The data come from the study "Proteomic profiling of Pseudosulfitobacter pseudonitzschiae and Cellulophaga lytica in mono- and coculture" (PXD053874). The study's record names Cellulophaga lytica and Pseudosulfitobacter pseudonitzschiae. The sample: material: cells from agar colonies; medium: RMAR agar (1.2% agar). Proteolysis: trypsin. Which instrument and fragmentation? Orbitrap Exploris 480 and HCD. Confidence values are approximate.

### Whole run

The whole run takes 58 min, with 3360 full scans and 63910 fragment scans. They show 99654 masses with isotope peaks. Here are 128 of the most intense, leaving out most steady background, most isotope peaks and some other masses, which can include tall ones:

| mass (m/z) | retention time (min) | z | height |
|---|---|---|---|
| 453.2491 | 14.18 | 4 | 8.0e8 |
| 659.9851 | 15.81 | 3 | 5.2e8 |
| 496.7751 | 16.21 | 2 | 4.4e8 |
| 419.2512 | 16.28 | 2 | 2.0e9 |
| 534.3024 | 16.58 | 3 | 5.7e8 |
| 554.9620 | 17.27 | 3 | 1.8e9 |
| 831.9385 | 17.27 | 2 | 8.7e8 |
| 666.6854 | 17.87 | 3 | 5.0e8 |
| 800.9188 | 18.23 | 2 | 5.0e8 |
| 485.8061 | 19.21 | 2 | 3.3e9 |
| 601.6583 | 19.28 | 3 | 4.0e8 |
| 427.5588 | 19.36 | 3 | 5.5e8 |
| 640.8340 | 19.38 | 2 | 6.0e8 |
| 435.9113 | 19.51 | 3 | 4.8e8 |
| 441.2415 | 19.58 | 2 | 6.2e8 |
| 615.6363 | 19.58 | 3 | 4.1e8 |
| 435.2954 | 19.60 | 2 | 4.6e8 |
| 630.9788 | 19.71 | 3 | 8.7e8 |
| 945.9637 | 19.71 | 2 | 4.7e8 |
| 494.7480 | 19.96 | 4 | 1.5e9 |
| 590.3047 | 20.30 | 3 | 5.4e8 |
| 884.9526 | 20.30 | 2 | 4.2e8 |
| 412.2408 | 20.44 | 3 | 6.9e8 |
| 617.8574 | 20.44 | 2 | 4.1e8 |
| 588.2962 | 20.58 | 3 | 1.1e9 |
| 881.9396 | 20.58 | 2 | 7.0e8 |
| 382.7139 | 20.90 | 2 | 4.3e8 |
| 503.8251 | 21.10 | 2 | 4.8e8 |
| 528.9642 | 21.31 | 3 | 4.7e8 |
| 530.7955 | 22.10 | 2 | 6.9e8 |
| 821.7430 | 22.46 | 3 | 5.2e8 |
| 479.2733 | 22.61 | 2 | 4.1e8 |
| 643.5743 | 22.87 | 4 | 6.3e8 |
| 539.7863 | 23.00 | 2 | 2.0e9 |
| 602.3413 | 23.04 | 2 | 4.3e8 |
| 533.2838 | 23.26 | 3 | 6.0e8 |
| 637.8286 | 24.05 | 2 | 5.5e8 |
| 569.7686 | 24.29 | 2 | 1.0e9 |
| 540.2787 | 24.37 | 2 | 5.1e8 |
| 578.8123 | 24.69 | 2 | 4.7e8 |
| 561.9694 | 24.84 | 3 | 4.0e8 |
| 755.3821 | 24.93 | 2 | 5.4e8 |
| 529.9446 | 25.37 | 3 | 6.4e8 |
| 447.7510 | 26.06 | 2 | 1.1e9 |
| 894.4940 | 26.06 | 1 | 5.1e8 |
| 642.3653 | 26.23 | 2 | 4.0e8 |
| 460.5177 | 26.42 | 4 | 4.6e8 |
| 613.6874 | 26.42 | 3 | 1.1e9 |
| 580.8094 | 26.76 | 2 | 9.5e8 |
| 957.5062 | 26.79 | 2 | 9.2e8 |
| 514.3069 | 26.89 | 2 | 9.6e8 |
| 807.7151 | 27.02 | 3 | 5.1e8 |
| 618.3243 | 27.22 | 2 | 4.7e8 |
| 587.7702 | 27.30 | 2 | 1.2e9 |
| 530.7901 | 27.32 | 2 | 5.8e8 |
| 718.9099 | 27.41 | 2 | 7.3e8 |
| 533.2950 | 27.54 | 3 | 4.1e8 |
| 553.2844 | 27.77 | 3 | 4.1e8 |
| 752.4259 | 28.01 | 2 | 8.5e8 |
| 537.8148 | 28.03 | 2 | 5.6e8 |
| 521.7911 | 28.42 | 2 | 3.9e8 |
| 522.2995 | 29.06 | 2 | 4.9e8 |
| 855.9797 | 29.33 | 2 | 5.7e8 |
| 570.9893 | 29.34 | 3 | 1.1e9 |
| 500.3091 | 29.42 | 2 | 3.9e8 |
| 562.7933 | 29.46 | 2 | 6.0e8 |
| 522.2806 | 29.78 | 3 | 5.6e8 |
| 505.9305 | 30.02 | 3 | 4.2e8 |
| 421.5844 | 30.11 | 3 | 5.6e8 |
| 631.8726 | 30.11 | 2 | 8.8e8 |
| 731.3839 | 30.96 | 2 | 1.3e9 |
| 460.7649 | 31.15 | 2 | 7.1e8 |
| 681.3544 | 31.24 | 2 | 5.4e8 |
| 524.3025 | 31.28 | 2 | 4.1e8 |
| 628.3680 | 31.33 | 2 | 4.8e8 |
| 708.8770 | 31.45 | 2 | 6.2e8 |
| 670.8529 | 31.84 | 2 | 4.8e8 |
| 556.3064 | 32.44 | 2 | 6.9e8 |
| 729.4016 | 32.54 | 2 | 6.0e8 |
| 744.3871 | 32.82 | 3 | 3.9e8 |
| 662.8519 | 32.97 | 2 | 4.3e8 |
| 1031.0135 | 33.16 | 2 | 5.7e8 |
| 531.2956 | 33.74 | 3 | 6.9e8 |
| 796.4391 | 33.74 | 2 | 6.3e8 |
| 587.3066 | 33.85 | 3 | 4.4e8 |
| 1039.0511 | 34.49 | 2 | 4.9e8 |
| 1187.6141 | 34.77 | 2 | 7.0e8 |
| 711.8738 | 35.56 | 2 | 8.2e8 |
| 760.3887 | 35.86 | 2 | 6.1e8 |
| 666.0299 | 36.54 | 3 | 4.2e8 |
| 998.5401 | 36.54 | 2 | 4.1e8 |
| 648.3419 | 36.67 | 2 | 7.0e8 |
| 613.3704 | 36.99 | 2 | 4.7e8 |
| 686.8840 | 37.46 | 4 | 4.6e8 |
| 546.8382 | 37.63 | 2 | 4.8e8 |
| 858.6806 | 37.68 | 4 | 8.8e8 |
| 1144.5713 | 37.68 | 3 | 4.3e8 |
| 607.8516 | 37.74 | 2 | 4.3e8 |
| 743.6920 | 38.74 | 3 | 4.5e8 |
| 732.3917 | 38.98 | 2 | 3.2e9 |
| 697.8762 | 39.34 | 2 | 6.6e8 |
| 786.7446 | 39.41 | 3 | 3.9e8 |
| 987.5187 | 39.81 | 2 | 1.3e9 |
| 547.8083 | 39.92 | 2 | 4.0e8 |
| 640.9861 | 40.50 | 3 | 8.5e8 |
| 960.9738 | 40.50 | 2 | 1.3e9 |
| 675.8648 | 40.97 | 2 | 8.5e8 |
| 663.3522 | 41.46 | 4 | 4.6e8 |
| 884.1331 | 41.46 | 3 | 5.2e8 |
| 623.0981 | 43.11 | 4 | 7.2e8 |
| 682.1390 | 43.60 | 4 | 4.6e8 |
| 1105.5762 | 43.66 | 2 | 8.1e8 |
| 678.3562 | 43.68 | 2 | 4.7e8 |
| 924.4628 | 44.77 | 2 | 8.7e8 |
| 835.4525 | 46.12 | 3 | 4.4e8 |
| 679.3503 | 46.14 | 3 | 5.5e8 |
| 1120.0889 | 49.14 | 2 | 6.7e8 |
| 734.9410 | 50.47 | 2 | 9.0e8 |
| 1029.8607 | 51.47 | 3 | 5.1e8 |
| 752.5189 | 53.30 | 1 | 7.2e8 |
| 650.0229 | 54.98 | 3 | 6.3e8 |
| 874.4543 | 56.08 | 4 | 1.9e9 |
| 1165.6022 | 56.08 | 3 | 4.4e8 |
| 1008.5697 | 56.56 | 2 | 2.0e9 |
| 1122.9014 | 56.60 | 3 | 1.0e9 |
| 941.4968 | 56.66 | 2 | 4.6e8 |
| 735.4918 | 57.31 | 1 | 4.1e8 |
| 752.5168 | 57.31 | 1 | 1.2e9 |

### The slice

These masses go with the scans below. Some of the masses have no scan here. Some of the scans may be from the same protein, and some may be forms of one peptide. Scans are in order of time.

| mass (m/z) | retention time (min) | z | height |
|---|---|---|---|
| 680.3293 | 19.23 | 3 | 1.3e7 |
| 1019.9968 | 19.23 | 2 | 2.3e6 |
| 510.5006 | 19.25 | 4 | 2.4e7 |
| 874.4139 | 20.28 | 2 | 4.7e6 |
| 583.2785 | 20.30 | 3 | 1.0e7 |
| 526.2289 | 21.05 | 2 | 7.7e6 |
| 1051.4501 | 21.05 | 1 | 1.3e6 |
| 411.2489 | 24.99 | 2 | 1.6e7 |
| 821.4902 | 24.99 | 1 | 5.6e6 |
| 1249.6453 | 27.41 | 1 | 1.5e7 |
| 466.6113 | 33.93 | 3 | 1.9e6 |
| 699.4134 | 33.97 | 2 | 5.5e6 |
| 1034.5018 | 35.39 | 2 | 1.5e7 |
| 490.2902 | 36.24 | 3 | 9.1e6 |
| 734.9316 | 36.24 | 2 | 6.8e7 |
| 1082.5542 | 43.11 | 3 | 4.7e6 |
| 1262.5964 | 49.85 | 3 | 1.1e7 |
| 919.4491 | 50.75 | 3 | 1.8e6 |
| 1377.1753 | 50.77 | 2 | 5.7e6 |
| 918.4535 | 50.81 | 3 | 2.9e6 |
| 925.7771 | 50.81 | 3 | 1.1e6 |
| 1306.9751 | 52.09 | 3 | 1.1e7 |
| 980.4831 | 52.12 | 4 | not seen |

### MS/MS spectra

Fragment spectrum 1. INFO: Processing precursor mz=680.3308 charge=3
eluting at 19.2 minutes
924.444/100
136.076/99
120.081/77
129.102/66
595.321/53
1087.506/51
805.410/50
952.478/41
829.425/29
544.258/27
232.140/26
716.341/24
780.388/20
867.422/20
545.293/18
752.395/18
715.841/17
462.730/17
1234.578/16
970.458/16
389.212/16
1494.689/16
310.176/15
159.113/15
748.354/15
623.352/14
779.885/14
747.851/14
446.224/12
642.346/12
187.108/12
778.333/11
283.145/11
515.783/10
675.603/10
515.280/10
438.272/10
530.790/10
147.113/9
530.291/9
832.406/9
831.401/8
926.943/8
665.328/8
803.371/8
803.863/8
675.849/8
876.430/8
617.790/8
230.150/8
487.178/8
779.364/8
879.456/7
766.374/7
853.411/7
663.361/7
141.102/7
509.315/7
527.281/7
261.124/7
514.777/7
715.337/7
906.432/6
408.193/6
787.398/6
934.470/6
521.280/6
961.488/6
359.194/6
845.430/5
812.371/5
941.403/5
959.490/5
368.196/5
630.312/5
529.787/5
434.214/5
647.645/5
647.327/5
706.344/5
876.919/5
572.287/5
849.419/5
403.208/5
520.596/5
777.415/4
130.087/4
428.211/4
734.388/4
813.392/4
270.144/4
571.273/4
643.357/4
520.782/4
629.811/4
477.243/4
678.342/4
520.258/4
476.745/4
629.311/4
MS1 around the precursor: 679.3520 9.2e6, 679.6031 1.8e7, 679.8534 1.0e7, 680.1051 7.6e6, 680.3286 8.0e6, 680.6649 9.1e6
Leading candidate: VSTKEPYFYGDENAKYK - 99%
From: Carbamoyl phosphate synthase small chain (carA, F0RF20)
Identified fragments: 120.08 is imm. F, 129.10 is y1-H2O+, 130.09 is y1-NH3+, 136.08 is imm. Y, 147.11 is y1+, 159.11 is a2+, 187.11 is b2+, 230.15 is int TK, 261.12 is int PY, 270.14 is b3-H2O+, 310.18 is y2+, 359.19 is int TKE, 403.21 is b7++, 408.19 is int PYF, 434.21 is y7++, 438.27 is y3+, 446.22 is int STKE, 462.73 is y8++, 476.75 is b8++, 477.24 is int NAKY, 527.28 is b5-H2O+, 544.26 is y9++, 545.29 is b5+, 617.79 is y10++, 623.35 is y5+, 642.35 is b6+, 734.39 is y6-H2O+, 747.85 is y12++, 748.35 is y12++ isotope, 752.40 is y6+, 777.42 is a7+, 787.40 is b7-H2O+, 803.37 is y13-H2O++, 803.86 is y13-NH3++, 805.41 is b7+, 812.37 is y13++, 849.42 is y7-H2O+, 867.42 is y7+, 906.43 is y8-H2O+, 924.44 is y8+, 926.94 is y15++, 934.47 is b8-H2O+, 952.48 is b8+, 970.46 is y16++, 1087.51 is y9+, 1234.58 is y10+, 1494.69 is y12+

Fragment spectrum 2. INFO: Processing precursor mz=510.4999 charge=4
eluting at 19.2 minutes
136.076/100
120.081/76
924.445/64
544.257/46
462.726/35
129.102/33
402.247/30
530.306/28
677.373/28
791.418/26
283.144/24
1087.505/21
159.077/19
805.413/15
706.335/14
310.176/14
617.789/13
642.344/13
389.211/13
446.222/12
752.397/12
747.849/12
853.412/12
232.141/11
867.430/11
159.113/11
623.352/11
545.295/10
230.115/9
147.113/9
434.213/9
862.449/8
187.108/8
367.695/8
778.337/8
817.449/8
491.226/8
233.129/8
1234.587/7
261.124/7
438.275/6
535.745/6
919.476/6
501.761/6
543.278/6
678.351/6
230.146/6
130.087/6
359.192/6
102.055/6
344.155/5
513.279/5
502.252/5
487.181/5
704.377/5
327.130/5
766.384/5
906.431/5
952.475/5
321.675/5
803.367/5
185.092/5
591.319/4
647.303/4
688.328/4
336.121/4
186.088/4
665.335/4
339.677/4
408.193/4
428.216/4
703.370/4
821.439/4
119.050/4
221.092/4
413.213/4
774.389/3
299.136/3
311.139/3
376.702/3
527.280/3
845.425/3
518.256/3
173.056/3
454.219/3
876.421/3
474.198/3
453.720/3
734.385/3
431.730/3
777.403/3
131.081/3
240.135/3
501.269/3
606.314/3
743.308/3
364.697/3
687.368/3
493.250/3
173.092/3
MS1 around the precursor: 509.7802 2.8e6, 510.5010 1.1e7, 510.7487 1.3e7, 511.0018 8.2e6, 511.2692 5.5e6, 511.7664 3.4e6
Same neutral mass as scan 1, at another charge and at about the same time. Recurring here: scan 1's y7++, y8+, y8++, y9+, y9++, y10+, y10++ and y12++.
Leading candidate: VSTKEPYFYGDENAKYK - 99%
From: Carbamoyl phosphate synthase small chain (carA, F0RF20)
Identified fragments: 102.06 is imm. E, 120.08 is imm. F, 129.10 is y1-H2O+, 130.09 is y1-NH3+, 136.08 is imm. Y, 147.11 is y1+, 159.11 is a2+, 173.06 is int GD, 186.09 is int NA, 187.11 is b2+, 221.09 is int YG, 233.13 is int PY-CO, 261.12 is int PY, 283.14 is int YF-CO, 310.18 is y2+, 311.14 is int YF, 321.68 is b6++, 336.12 is int YGD, 359.19 is int TKE, 367.70 is y6-H2O++, 376.70 is y6++, 408.19 is int PYF, 434.21 is y7++, 438.28 is y3+, 446.22 is int STKE, 453.72 is y8-H2O++, 454.22 is y8-NH3++, 462.73 is y8++, 527.28 is b5-H2O+, 535.75 is y9-NH3++, 544.26 is y9++, 545.30 is b5+, 617.79 is y10++, 623.35 is y5+, 642.34 is b6+, 647.30 is y16+++, 734.39 is y6-H2O+, 743.31 is int PYFYGD, 747.85 is y12++, 752.40 is y6+, 803.37 is y13-H2O++, 805.41 is b7+, 867.43 is y7+, 876.42 is y14++, 906.43 is y8-H2O+, 924.45 is y8+, 952.48 is b8+, 1087.51 is y9+, 1234.59 is y10+
Probable second peptide in the scan: TGANFQGIGR, charge 2, m/z 510.77; its peaks: 159.08 is b2+, 230.12 is b3+, 232.14 is y2+, 344.16 is b4+, 402.25 is y4+, 491.23 is b5+, 530.31 is y5+, 677.37 is y6+, 791.42 is y7+, 862.45 is y8+, 919.48 is y9+

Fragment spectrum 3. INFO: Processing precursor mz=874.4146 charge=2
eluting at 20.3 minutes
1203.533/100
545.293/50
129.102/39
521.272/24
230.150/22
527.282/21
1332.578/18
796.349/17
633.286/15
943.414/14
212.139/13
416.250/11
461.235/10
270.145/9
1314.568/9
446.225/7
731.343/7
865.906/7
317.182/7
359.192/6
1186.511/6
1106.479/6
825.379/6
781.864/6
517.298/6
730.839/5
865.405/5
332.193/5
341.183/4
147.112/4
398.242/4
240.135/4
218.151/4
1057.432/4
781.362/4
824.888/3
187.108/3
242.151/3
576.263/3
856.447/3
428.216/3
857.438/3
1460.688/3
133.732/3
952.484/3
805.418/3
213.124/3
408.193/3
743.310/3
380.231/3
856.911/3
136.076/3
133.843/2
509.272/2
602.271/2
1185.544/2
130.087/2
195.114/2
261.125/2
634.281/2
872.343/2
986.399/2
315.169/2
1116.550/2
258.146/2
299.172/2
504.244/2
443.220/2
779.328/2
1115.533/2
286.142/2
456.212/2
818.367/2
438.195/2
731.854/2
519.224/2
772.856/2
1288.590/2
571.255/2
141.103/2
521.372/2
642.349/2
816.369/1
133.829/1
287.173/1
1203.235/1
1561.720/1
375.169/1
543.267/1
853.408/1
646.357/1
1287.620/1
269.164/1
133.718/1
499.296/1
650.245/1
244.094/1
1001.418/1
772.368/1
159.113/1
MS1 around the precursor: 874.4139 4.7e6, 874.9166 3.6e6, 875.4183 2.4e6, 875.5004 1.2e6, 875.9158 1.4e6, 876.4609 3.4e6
Compared with scan 2, the neutral mass is about 291.16 Da lighter. The peaks in common include scan 2's b2+, b5+, b6+, b7+, b8+ and y1+. Moved by the same mass: that scan's y5+ to 332.19 (y3+ here), y6+ to 461.24 (y4+ here), y7+ to 576.26 (y5+ here), y8+ to 633.29 (y6+ here), y9+ to 796.35 (y7+ here).
Leading candidate: VSTKEPYFYGDENAK - 99%
From: Carbamoyl phosphate synthase small chain (carA, F0RF20)
Identified fragments: 129.10 is y1-H2O+, 130.09 is y1-NH3+, 136.08 is imm. Y, 147.11 is y1+, 159.11 is a2+, 187.11 is b2+, 212.14 is int TK-H2O, 218.15 is y2+, 230.15 is int TK, 240.14 is int KE-H2O, 244.09 is int EN, 258.15 is int KE, 261.13 is int PY, 270.15 is b3-H2O+, 299.17 is int STK-H2O, 315.17 is y3-NH3+, 317.18 is int STK, 332.19 is y3+, 341.18 is int TKE-H2O, 359.19 is int TKE, 398.24 is b4-H2O+, 408.19 is int PYF, 416.25 is b4+, 443.22 is y4-H2O+, 446.23 is int STKE, 461.24 is y4+, 517.30 is a5+, 527.28 is b5-H2O+, 545.29 is b5+, 571.26 is int PYFY, 576.26 is y5+, 602.27 is y10++, 633.29 is y6+, 642.35 is b6+, 730.84 is y12++, 731.34 is y12++ isotope, 743.31 is int PYFYGD, 772.37 is y13-H2O++, 772.86 is y13-NH3++, 779.33 is y7-NH3+, 781.36 is y13++, 781.86 is y13++ isotope, 796.35 is y7+, 805.42 is b7+, 816.37 is y14-NH3++, 824.89 is y14++, 865.41 is precursor-H2O++, 865.91 is precursor-NH3++, 943.41 is y8+, 952.48 is b8+, 1106.48 is y9+, 1115.53 is b9+, 1186.51 is y10-NH3+, 1203.53 is y10+, 1314.57 is y11-H2O+, 1332.58 is y11+, 1460.69 is y12+, 1561.72 is y13+

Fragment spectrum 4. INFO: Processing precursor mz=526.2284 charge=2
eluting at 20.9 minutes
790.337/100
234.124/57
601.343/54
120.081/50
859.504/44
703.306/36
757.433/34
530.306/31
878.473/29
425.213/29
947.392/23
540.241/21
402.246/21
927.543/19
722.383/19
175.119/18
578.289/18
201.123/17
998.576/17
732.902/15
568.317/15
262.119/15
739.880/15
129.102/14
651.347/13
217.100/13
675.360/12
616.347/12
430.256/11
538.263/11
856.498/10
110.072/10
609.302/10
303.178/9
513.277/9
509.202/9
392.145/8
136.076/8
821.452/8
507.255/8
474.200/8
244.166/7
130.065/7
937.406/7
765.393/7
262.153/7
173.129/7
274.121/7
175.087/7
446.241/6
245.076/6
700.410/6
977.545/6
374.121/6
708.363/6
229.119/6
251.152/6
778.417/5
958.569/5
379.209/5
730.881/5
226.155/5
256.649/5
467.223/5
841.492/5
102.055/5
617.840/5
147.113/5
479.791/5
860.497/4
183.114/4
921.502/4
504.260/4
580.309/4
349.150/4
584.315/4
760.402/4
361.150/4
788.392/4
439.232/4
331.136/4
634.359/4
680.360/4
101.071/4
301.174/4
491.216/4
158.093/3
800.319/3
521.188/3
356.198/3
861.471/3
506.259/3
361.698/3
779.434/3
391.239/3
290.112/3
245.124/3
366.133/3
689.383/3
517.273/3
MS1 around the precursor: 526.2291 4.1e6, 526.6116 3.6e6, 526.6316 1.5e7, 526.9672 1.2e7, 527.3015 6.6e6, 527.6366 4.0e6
Leading candidate: NFSYDYSR - 99%
From: Carbamoyl phosphate synthase small chain (carA, F0RF20)
Identified fragments: 120.08 is imm. F, 136.08 is imm. Y, 158.09 is y1-NH3+, 175.12 is y1+, 234.12 is a2+, 245.12 is y2-NH3+, 262.12 is b2+, 262.15 is y2+, 331.14 is b3-H2O+, 349.15 is b3+, 366.13 is int SYD, 425.21 is y3+, 540.24 is y4+, 703.31 is y5+, 790.34 is y6+, 937.41 is y7+
Probable second peptide in the scan: ISELHAAVGVAQVQR, charge 3, m/z 526.63; its peaks: 201.12 is b2+, 303.18 is y2+, 402.25 is y3+, 530.31 is y4+, 580.31 is b5+, 601.34 is y5+, 651.35 is b6+, 700.41 is y6+, 722.38 is b7+, 757.43 is y7+, 821.45 is b8+, 856.50 is y8+, 878.47 is b9+, 927.54 is y9+, 977.55 is b10+, 998.58 is y10+

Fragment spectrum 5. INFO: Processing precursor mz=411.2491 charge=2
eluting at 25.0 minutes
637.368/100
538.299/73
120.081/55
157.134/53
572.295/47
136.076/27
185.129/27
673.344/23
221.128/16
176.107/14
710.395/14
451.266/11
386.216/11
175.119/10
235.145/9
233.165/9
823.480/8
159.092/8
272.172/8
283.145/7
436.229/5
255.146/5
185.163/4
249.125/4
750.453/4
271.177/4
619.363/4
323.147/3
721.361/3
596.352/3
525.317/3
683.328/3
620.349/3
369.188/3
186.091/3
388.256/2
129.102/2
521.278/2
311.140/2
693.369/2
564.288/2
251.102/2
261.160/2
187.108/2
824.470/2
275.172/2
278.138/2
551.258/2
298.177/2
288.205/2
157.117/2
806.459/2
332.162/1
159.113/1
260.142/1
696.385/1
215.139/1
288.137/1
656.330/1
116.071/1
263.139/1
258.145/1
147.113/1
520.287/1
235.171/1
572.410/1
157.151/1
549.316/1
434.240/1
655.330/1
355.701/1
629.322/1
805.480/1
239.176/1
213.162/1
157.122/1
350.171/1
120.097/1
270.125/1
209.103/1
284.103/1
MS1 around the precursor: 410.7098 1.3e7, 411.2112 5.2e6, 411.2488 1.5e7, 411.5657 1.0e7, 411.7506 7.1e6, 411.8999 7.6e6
Leading candidate: ALVSYIR - 99%
From: Carbamoyl phosphate synthase small chain (carA, F0RF20)
Identified fragments: 136.08 is imm. Y, 157.13 is a2+, 159.11 is int VS-CO, 175.12 is y1+, 185.13 is b2+, 187.11 is int VS, 213.16 is int LV, 251.10 is int SY, 271.18 is y2-NH3+, 288.21 is y2+, 332.16 is int VSY-H2O, 350.17 is int VSY, 434.24 is y3-NH3+, 451.27 is y3+, 520.29 is y4-H2O+, 521.28 is y4-NH3+, 538.30 is y4+, 619.36 is y5-H2O+, 637.37 is y5+, 750.45 is y6+
Probable second peptide in the scan: VYFINAHLQK, charge 3, m/z 411.57; its peaks: 147.11 is y1+, 263.14 is b2+, 275.17 is y2+, 388.26 is y3+, 525.32 is y4+, 596.35 is y5+, 710.40 is y6+, 823.48 is y7+

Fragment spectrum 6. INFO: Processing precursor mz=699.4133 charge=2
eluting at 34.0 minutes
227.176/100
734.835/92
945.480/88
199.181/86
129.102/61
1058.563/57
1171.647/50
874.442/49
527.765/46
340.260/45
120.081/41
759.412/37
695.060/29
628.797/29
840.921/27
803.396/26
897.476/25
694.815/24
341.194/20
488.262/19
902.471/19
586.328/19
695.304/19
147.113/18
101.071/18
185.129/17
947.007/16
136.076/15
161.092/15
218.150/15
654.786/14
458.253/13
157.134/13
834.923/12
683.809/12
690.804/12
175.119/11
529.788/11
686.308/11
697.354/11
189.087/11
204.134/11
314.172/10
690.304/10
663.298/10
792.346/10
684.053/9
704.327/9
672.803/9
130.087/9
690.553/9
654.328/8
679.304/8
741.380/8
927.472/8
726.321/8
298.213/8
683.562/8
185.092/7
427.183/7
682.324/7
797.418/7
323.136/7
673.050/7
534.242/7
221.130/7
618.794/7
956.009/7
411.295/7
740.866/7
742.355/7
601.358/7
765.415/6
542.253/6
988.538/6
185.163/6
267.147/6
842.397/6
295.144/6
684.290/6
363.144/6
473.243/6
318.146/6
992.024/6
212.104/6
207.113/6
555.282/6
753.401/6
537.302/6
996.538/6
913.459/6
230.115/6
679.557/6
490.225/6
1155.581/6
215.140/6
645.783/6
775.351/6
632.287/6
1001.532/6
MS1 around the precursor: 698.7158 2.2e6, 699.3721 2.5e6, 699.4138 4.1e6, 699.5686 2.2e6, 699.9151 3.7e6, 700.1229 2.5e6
Leading candidate: LILLADGTIFHGK - 99%
From: Carbamoyl phosphate synthase small chain (carA, F0RF20)
Identified fragments: 120.08 is imm. F, 129.10 is y1-H2O+, 130.09 is y1-NH3+, 147.11 is y1+, 157.13 is int LA-CO, 185.13 is int LA, 199.18 is a2+, 204.13 is y2+, 215.14 is int TI, 227.18 is b2+, 298.21 is int LLA, 340.26 is b3+, 341.19 is y3+, 411.30 is int ILLA, 473.24 is y9++, 488.26 is y4+, 529.79 is y10++, 586.33 is y11++, 759.41 is y7+, 874.44 is y8+, 927.47 is y9-H2O+, 945.48 is y9+, 1058.56 is y10+, 1171.65 is y11+

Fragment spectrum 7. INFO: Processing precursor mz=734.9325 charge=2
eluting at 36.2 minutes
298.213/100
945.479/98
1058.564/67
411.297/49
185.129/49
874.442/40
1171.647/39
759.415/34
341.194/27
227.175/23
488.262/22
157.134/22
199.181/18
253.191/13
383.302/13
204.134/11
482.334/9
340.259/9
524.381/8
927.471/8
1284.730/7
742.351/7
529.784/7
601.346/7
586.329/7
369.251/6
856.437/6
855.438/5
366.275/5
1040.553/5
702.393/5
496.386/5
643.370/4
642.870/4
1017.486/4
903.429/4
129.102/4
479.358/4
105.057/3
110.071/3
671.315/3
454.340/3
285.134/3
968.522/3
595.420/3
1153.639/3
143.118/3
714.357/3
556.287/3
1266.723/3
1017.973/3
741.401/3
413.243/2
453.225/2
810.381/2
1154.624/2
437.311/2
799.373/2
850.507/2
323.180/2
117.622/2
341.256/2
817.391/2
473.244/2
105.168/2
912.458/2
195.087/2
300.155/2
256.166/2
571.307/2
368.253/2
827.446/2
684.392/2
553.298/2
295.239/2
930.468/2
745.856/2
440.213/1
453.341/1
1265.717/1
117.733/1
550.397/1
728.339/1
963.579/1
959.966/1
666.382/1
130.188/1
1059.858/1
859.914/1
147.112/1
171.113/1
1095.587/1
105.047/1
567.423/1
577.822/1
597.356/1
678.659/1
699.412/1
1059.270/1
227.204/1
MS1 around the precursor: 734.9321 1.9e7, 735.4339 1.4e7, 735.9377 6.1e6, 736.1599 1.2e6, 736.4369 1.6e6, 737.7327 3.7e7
Against scan 6, this peptide measures about 71.04 Da heavier. Shared peaks include scan 6's y7+, y8+, y9+, y9++, y10+, y10++, y11+ and y11++. Moved by the same mass: scan 6's b2+ to 298.21 (b3+ here), b3+ to 411.30 (b4+ here).
Leading candidate: ALILLADGTIFHGK - 99%
From: Carbamoyl phosphate synthase small chain (carA, F0RF20)
Identified fragments: 110.07 is imm. H, 129.10 is y1-H2O+, 147.11 is y1+, 157.13 is a2+, 185.13 is b2+, 195.09 is int HG, 199.18 is int LI-CO, 204.13 is y2+, 227.18 is int LI, 285.13 is int FH, 298.21 is b3+, 300.16 is int LAD, 323.18 is y3-H2O+, 340.26 is int LIL, 341.19 is y3+, 383.30 is a4+, 411.30 is b4+, 453.34 is int LILL, 473.24 is y9++, 488.26 is y4+, 496.39 is a5+, 524.38 is b5+, 529.78 is y10++, 567.42 is a6+, 586.33 is y11++, 595.42 is b6+, 601.35 is y5+, 642.87 is y12++, 643.37 is y12++ isotope, 699.41 is y13++, 702.39 is y6+, 741.40 is y7-H2O+, 759.42 is y7+, 850.51 is b9-H2O+, 856.44 is y8-H2O+, 874.44 is y8+, 927.47 is y9-H2O+, 945.48 is y9+, 963.58 is b10-H2O+, 1040.55 is y10-H2O+, 1058.56 is y10+, 1153.64 is y11-H2O+, 1154.62 is y11-NH3+, 1171.65 is y11+, 1265.72 is b12+, 1266.72 is y12-H2O+, 1284.73 is y12+

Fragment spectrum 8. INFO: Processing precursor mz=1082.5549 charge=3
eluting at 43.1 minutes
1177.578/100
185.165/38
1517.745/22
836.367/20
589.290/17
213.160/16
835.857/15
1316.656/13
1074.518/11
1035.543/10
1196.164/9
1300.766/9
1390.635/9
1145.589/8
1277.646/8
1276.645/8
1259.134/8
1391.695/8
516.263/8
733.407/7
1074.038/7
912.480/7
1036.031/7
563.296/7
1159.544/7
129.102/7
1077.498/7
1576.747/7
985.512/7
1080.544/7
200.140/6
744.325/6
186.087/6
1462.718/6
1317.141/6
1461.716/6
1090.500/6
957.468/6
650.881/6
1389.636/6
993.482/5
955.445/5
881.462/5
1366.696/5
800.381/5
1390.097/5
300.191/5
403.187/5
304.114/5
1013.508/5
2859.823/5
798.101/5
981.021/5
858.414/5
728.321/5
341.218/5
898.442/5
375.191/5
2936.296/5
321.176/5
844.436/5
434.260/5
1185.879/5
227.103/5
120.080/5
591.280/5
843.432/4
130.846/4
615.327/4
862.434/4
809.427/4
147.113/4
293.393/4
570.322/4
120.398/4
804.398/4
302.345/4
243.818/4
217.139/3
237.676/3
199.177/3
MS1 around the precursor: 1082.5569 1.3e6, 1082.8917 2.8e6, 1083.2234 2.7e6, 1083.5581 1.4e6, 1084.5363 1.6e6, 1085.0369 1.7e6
Leading candidate: VISTDVDNIESLKEQLANVPSMEGLELSSK - 90%
From: Carbamoyl phosphate synthase small chain (carA, F0RF20)
Identified fragments: 129.10 is y1-H2O+, 147.11 is y1+, 185.17 is a2+, 186.09 is int AN, 213.16 is b2+, 300.19 is b3+, 304.11 is int STD, 321.18 is y3+, 434.26 is y4+, 516.26 is b5+, 563.30 is y5+, 589.29 is y11++, 615.33 is b6+, 733.41 is y7+, 843.43 is y16-NH3++, 844.44 is y8-H2O+, 985.51 is b18++, 993.48 is y9+, 1080.54 is y10+, 1159.54 is y11-H2O+, 1177.58 is y11+, 1276.65 is y12+, 1277.65 is y12+ isotope, 1461.72 is y14+, 1462.72 is y14+ isotope

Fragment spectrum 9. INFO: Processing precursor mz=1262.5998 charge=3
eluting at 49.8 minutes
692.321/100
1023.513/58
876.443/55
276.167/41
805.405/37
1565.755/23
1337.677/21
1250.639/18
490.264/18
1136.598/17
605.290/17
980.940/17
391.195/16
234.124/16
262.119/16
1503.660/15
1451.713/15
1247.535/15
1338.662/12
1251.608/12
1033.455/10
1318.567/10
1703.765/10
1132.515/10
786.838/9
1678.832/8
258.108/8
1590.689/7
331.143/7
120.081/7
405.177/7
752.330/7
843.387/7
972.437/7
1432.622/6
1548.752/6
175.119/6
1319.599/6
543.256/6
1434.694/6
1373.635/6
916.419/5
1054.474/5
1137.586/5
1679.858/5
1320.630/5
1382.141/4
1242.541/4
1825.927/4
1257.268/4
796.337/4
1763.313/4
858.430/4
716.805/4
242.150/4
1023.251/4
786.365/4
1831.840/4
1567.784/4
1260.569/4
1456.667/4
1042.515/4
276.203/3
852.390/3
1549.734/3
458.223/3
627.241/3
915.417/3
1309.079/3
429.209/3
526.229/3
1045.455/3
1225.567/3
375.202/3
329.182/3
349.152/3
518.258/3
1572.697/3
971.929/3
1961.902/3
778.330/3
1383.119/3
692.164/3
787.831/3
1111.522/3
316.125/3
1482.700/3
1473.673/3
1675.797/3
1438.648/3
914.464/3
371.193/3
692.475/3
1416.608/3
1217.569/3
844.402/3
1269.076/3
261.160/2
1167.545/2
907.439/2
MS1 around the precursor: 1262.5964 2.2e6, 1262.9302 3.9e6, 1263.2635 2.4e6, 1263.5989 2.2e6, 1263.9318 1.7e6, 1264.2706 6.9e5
Relative to scan 4, the neutral mass is about 2734.34 Da heavier. The peaks in common include that scan's b2+, b3+ and y1+.
Leading candidate: NFSYDYSRVDANASLQEFLNNSNLFAISDVDTR - 99%
From: Carbamoyl phosphate synthase small chain (carA, F0RF20)
Identified fragments: 120.08 is imm. F, 175.12 is y1+, 234.12 is a2+, 242.15 is int LQ, 258.11 is int QE, 261.16 is int FL, 262.12 is b2+, 276.17 is y2+, 316.13 is int NNS, 329.18 is int SLQ, 331.14 is b3-H2O+, 349.15 is b3+, 371.19 is int LQE, 375.20 is int FLN, 391.20 is y3+, 405.18 is int QEF, 429.21 is int LNNS, 458.22 is int SLQE, 490.26 is y4+, 518.26 is int LQEF, 605.29 is y5+, 627.24 is b5+, 692.32 is y6+, 716.81 is b12++, 752.33 is b13++, 786.84 is b14-H2O++, 805.41 is y7+, 843.39 is b15-H2O++, 852.39 is b15++, 858.43 is y8-H2O+, 876.44 is y8+, 916.42 is b16++, 971.93 is b17-H2O++, 972.44 is b17-NH3++, 980.94 is b17++, 1023.51 is y9+, 1045.46 is b18-H2O++, 1054.47 is b18++, 1132.52 is b9+, 1136.60 is y10+, 1247.54 is b10+, 1250.64 is y11+, 1318.57 is b11+, 1320.63 is y12-NH3+, 1337.68 is y12+, 1373.64 is b24-NH3++, 1382.14 is b24++, 1432.62 is b12+, 1434.69 is y13-NH3+, 1451.71 is y13+, 1503.66 is b13+, 1548.75 is y14-NH3+, 1565.76 is y14+, 1590.69 is b14+, 1678.83 is y15+, 1703.77 is b15+, 1825.93 is y16+, 1831.84 is b16+

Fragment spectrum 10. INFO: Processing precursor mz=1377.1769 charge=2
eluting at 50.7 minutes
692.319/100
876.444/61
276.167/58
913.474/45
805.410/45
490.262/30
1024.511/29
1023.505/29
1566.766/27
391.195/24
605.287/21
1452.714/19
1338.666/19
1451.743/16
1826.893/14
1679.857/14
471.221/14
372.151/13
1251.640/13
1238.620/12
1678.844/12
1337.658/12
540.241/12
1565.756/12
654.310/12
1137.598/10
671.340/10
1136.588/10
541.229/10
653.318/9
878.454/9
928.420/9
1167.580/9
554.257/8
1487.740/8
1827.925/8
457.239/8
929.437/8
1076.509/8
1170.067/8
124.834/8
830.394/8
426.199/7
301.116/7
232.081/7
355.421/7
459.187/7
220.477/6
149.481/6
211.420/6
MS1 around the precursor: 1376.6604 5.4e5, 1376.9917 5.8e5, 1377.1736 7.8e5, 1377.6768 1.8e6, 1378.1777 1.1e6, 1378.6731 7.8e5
Against scan 9, the neutral mass is about 1032.44 Da lighter. Recurring here: that scan's y6+, y7+, y8+, y9+, y10+, y12+, y14+ and y15+. Shifted by that mass: scan 9's b13+ to 471.22 (b5+ here), b15+ to 671.34 (b7+ here).
Leading candidate: VDANASLQEFLNNSNLFAISDVDTR - 99%
From: Carbamoyl phosphate synthase small chain (carA, F0RF20)
Identified fragments: 276.17 is y2+, 301.12 is int DAN, 372.15 is int DANA, 391.20 is y3+, 471.22 is b5+, 490.26 is y4+, 540.24 is b6-H2O+, 541.23 is b6-NH3+, 605.29 is y5+, 653.32 is b7-H2O+, 654.31 is b7-NH3+, 671.34 is b7+, 692.32 is y6+, 805.41 is y7+, 876.44 is y8+, 913.47 is y16++, 928.42 is b9+, 1023.51 is y9+, 1024.51 is y9+ isotope, 1136.59 is y10+, 1137.60 is y10+ isotope, 1337.66 is y12+, 1338.67 is y12+ isotope, 1565.76 is y14+, 1678.84 is y15+, 1679.86 is y15+ isotope

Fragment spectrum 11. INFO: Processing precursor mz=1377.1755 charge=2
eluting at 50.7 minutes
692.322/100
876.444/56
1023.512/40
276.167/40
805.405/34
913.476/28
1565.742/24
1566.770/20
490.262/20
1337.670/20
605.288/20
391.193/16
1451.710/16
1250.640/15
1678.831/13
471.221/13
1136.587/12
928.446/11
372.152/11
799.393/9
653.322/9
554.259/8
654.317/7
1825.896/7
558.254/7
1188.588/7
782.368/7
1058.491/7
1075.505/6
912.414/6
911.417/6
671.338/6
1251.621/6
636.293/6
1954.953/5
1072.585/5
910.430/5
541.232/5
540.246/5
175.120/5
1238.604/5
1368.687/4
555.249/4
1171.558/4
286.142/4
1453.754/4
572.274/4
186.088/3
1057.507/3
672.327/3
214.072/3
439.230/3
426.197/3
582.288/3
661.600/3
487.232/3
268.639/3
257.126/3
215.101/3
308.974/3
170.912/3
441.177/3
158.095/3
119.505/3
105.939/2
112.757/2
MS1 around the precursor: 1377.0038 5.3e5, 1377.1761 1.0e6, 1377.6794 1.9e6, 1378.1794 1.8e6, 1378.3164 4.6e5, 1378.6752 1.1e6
The same precursor as scan 10 and at about the same time. The peaks in common include scan 10's y6+, y7+, y8+, y9+, y10+, y12+, y14+ and y15+.
Leading candidate: VDANASLQEFLNNSNLFAISDVDTR - 99%
From: Carbamoyl phosphate synthase small chain (carA, F0RF20)
Identified fragments: 158.10 is y1-NH3+, 175.12 is y1+, 186.09 is int AN, 215.10 is b2+, 257.13 is int ANA, 276.17 is y2+, 286.14 is b3+, 372.15 is int DANA, 391.19 is y3+, 471.22 is b5+, 490.26 is y4+, 540.25 is b6-H2O+, 541.23 is b6-NH3+, 558.25 is b6+, 605.29 is y5+, 653.32 is b7-H2O+, 654.32 is b7-NH3+, 671.34 is b7+, 692.32 is y6+, 782.37 is b8-NH3+, 799.39 is b8+, 805.41 is y7+, 876.44 is y8+, 910.43 is b9-H2O+, 911.42 is b9-NH3+, 912.41 is b9-NH3+ isotope, 928.45 is b9+, 1023.51 is y9+, 1057.51 is b10-H2O+, 1058.49 is b10-NH3+, 1075.51 is b10+, 1136.59 is y10+, 1171.56 is b11-NH3+, 1188.59 is b11+, 1250.64 is y11+, 1337.67 is y12+, 1451.71 is y13+, 1565.74 is y14+, 1678.83 is y15+, 1825.90 is y16+, 1954.95 is y17+

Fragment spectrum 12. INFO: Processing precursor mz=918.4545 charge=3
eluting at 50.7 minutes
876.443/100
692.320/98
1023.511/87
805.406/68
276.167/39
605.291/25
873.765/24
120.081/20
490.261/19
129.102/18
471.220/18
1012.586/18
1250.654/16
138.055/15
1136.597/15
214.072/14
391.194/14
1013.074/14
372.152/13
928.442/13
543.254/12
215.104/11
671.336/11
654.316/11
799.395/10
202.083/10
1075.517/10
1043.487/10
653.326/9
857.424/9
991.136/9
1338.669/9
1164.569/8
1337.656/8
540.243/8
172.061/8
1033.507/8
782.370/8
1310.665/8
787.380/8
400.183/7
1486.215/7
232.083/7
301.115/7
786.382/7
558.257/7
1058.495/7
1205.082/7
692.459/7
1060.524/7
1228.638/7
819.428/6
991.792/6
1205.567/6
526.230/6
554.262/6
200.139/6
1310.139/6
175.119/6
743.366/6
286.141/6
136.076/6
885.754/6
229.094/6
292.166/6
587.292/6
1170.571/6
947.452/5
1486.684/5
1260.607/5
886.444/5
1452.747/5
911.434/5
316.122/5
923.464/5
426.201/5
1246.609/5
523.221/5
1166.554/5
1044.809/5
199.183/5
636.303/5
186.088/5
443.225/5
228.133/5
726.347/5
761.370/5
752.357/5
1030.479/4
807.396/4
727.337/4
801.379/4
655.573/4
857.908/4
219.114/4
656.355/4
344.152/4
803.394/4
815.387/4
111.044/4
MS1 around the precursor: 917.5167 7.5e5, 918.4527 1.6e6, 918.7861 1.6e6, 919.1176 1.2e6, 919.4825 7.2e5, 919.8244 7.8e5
The same neutral mass as scan 10, in a different charge state and at about the same time. Recurring here: that scan's y3+, y4+, y5+, y6+, y7+, y8+, y9+ and y10+.
Leading candidate: VDANASLQEFLNNSNLFAISDVDTR - 99%
From: Carbamoyl phosphate synthase small chain (carA, F0RF20)
Identified fragments: 120.08 is imm. F, 175.12 is y1+, 186.09 is int AN, 200.14 is int LN-CO, 202.08 is int NS, 215.10 is b2+, 219.11 is int FA, 228.13 is int LN, 229.09 is int NN, 276.17 is y2+, 286.14 is b3+, 301.12 is int DAN, 372.15 is int DANA, 391.19 is y3+, 400.18 is b4+, 443.23 is a5+, 471.22 is b5+, 490.26 is y4+, 540.24 is b6-H2O+, 558.26 is b6+, 605.29 is y5+, 653.33 is b7-H2O+, 654.32 is b7-NH3+, 671.34 is b7+, 692.32 is y6+, 782.37 is b8-NH3+, 799.40 is b8+, 805.41 is y7+, 876.44 is y8+, 928.44 is b9+, 1023.51 is y9+, 1136.60 is y10+, 1170.57 is b11-H2O+, 1486.68 is b14-NH3+

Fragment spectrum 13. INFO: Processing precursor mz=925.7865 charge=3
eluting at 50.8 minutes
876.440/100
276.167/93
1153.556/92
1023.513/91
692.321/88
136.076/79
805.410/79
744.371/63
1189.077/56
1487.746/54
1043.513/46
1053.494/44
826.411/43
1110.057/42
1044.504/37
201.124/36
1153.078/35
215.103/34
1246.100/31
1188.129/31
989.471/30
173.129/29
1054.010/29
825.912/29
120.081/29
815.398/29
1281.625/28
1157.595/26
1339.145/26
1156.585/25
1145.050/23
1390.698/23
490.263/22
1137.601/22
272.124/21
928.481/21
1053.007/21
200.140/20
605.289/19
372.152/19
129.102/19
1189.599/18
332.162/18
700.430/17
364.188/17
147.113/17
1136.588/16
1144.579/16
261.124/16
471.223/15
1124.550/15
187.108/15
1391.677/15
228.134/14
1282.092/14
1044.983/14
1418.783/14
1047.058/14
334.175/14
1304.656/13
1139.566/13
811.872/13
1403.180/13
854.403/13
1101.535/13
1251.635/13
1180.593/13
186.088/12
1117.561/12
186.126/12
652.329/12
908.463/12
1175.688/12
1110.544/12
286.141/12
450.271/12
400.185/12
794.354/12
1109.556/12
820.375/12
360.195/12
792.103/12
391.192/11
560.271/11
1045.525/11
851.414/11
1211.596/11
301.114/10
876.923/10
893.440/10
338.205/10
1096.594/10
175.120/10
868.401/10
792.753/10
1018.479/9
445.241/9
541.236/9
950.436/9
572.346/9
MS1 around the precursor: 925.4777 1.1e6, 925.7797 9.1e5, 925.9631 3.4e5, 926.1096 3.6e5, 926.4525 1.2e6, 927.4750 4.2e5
Against scan 12, the neutral mass is about 22.00 Da heavier. The peaks in common include that scan's y3+, y4+, y5+, y6+, y7+, y8+, y9+ and y10+. Moved by the same mass: scan 12's b9+ to 950.44.
Leading candidate: VDANASLQEFLNNSNLFAISDVDTR, carrying a sodium ion in place of a proton (+21.982 Da) at an undetermined site - 90%
From: Carbamoyl phosphate synthase small chain (carA, F0RF20)
Identified fragments: 120.08 is imm. F, 175.12 is y1+, 187.11 is a2+, 215.10 is b2+, 276.17 is y2+, 286.14 is b3+, 301.11 is int DAN, 372.15 is int DANA, 391.19 is y3+, 400.19 is b4+, 471.22 is b5+, 490.26 is y4+, 605.29 is y5+, 692.32 is y6+, 805.41 is y7+, 876.44 is y8+, 950.44 is b9+, 1023.51 is y9+, 1044.50 is y18-NH3++, 1053.01 is y18++, 1109.56 is y19++, 1136.59 is y10+, 1137.60 is y10+ isotope, 1153.08 is y20++

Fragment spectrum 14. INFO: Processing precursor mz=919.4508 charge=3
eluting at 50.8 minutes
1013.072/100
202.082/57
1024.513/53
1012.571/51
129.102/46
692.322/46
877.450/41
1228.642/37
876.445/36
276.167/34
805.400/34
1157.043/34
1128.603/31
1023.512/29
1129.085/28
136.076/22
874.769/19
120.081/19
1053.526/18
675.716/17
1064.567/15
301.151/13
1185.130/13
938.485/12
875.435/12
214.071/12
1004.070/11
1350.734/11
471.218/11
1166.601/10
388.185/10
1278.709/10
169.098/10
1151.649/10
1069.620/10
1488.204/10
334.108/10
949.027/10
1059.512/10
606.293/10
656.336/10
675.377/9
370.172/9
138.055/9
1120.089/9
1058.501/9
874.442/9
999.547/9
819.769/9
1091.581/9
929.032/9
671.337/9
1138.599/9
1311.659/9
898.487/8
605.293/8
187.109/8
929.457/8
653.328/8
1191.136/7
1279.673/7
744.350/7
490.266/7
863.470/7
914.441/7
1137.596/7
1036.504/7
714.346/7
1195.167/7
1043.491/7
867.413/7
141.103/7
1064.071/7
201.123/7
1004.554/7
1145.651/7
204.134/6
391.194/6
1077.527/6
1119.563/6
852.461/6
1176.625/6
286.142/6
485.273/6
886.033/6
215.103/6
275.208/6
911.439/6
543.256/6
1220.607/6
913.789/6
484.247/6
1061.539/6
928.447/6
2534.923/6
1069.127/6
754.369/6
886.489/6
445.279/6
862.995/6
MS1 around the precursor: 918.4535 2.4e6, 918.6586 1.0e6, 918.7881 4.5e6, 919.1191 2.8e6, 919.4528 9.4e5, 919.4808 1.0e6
Leading candidate: VDANASLQEFLN[Deamidated]NSNLFAISDVDTR at M+2 - 35%; VDANASLQEFLNN[Deamidated]SNLFAISDVDTR at M+2 - 30%; VDANASLQEFLNNSN[Deamidated]LFAISDVDTR at M+2 - 20%
From: Carbamoyl phosphate synthase small chain (carA, F0RF20)
Identified fragments (best match): 120.08 is imm. F, 187.11 is a2+, 215.10 is b2+, 276.17 is y2+, 286.14 is b3+, 391.19 is y3+, 471.22 is b5+, 490.27 is y4+, 605.29 is y5+, 606.29 is y5+ isotope, 653.33 is b7-H2O+, 671.34 is b7+, 692.32 is y6+, 805.40 is y7+, 876.45 is y8+, 877.45 is y8+ isotope, 928.45 is b9+, 929.46 is b9+ isotope, 1023.51 is y9+, 1024.51 is y9+ isotope, 1119.56 is y10-NH3+

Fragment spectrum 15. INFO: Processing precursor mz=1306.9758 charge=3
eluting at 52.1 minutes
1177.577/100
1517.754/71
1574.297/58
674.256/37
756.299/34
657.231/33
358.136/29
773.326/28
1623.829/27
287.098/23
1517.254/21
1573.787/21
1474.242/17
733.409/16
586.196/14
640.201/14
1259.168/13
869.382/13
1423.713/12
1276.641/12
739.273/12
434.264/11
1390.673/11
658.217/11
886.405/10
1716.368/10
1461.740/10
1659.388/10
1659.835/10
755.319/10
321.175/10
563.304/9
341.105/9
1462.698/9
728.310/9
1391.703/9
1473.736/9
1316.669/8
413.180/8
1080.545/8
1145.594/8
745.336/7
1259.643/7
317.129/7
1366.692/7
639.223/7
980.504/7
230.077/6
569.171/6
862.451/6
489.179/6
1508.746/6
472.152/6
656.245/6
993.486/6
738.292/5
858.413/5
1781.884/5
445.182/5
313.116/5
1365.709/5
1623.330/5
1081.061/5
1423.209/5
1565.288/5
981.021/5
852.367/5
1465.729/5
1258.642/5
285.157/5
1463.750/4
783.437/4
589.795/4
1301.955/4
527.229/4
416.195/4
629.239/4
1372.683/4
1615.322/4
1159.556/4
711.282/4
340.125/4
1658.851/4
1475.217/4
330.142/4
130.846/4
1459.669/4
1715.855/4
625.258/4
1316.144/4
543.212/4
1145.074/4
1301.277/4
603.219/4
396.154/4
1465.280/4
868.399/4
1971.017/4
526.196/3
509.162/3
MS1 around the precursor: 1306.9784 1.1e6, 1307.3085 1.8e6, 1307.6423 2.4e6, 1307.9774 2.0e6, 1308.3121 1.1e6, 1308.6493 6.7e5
Relative to scan 8, the neutral mass is about 673.26 Da heavier. Recurring here: scan 8's y3+, y4+, y5+, y7+, y9+, y11+, y12+ and y14+. Moved by the same mass: scan 8's b2+ to 886.41 (b9+ here).
Leading candidate: DNGAMNAVISTDVDNIESLKEQLANVPSMEGLELSSK - 99%
From: Carbamoyl phosphate synthase small chain (carA, F0RF20)
Identified fragments: 230.08 is b2+, 285.16 is int NAV, 287.10 is b3+, 317.13 is int AMN, 321.18 is y3+, 330.14 is a4+, 340.13 is b4-H2O+, 341.11 is b4-NH3+, 358.14 is b4+, 416.20 is int MNAV, 434.26 is y4+, 472.15 is b5-NH3+, 489.18 is b5+, 563.30 is y5+, 586.20 is b6-NH3+, 603.22 is b6+, 656.25 is b7-H2O+, 657.23 is b7-NH3+, 674.26 is b7+, 733.41 is y7+, 755.32 is b8-H2O+, 756.30 is b8-NH3+, 773.33 is b8+, 858.41 is a9+, 862.45 is y8+, 868.40 is b9-H2O+, 869.38 is b9-NH3+, 886.41 is b9+, 980.50 is y18++, 993.49 is y9+, 1145.07 is y21++, 1159.56 is y11-H2O+, 1177.58 is y11+, 1258.64 is y23++, 1276.64 is y12+, 1301.28 is precursor-NH3+++, 1316.14 is y24++, 1365.71 is y25++, 1372.68 is y13-H2O+, 1390.67 is y13+, 1423.21 is y26++, 1423.71 is y26++ isotope, 1461.74 is y14+, 1473.74 is y27++, 1474.24 is y27++ isotope, 1508.75 is y28-NH3++, 1517.25 is y28++, 1517.75 is y28++ isotope, 1565.29 is y29-NH3++, 1573.79 is y29++, 1574.30 is y29++ isotope, 1623.33 is y30++, 1658.85 is y31++, 1715.86 is y32++, 1716.37 is y32++ isotope

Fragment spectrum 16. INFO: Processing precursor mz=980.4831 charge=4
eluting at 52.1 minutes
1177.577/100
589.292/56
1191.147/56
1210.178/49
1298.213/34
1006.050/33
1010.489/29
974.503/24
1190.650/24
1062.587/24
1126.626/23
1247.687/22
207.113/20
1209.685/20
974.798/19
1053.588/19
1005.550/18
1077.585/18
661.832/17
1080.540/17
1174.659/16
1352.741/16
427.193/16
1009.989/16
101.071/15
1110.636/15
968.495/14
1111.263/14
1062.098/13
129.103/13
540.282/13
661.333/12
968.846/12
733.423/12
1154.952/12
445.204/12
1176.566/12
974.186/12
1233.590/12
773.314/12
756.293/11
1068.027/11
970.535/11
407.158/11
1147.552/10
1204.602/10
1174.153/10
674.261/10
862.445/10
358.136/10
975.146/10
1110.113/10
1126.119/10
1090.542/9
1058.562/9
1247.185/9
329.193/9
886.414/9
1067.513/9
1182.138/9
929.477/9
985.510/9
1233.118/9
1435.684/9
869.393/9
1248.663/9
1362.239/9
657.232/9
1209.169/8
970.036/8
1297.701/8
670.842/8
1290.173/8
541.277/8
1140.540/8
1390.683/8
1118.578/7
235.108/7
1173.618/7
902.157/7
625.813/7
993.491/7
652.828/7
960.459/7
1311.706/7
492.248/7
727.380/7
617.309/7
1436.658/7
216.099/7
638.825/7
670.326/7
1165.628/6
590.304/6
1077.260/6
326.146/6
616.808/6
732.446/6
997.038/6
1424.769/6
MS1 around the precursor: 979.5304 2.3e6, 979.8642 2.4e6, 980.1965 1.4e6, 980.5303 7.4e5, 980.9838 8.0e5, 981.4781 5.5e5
Same neutral mass as scan 15, at another charge and at about the same time. Shared peaks include scan 15's b7+, b8+, b9+, y7+, y8+, y9+, y11+ and y13+.
Leading candidate: DNGAMNAVISTDVDNIESLKEQLANVPSMEGLELSSK - 90%
From: Carbamoyl phosphate synthase small chain (carA, F0RF20)
Identified fragments: 101.07 is imm. Q, 129.10 is y1-H2O+, 358.14 is b4+, 589.29 is y11++, 638.83 is y12++, 657.23 is b7-NH3+, 674.26 is b7+, 733.42 is y7+, 756.29 is b8-NH3+, 773.31 is b8+, 862.45 is y8+, 869.39 is b9-NH3+, 886.41 is b9+, 993.49 is y9+, 1080.54 is y10+, 1177.58 is y11+, 1390.68 is y13+

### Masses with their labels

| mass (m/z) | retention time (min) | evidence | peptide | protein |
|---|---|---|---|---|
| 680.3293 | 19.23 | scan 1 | VSTKEPYFYGDENAKYK | carA |
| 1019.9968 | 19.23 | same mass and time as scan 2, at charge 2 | VSTKEPYFYGDENAKYK | carA |
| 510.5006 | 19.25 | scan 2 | VSTKEPYFYGDENAKYK | carA |
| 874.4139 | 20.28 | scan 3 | VSTKEPYFYGDENAK | carA |
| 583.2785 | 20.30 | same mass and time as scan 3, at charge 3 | VSTKEPYFYGDENAK | carA |
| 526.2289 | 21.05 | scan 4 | NFSYDYSR | carA |
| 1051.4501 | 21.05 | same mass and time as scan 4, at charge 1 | NFSYDYSR | carA |
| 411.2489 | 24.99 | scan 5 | ALVSYIR | carA |
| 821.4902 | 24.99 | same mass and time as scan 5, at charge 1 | ALVSYIR | carA |
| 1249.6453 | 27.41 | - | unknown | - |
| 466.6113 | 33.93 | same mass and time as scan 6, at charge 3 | LILLADGTIFHGK | carA |
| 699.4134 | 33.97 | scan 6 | LILLADGTIFHGK | carA |
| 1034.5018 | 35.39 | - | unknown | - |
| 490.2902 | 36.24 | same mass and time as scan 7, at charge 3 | ALILLADGTIFHGK | carA |
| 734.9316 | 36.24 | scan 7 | ALILLADGTIFHGK | carA |
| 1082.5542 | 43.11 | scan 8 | VISTDVDNIESLKEQLANVPSMEGLELSSK | carA |
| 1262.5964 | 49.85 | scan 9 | NFSYDYSRVDANASLQEFLNNSNLFAISDVDTR | carA |
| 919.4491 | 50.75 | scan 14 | VDANASLQEFLN[Deamidated]NSNLFAISDVDTR at M+2 (uncertain) | carA |
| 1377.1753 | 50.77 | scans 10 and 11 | VDANASLQEFLNNSNLFAISDVDTR | carA |
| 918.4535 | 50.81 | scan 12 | VDANASLQEFLNNSNLFAISDVDTR | carA |
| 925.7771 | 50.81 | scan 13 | VDANASLQEFLNNSNLFAISDVDTR + a sodium ion in place of a proton (+21.982 Da) (site open) | carA |
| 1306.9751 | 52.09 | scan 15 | DNGAMNAVISTDVDNIESLKEQLANVPSMEGLELSSK | carA |
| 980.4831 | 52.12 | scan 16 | DNGAMNAVISTDVDNIESLKEQLANVPSMEGLELSSK | carA |

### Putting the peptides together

- Scans 1, 2, 3, 4, 5, 6, 7, 8, 9, 10, 11, 12, 13, 14, 15 and 16: 10 peptides of Carbamoyl phosphate synthase small chain (carA, F0RF20). These scans cover residues 9-22 and 89-182 of its 370 residues.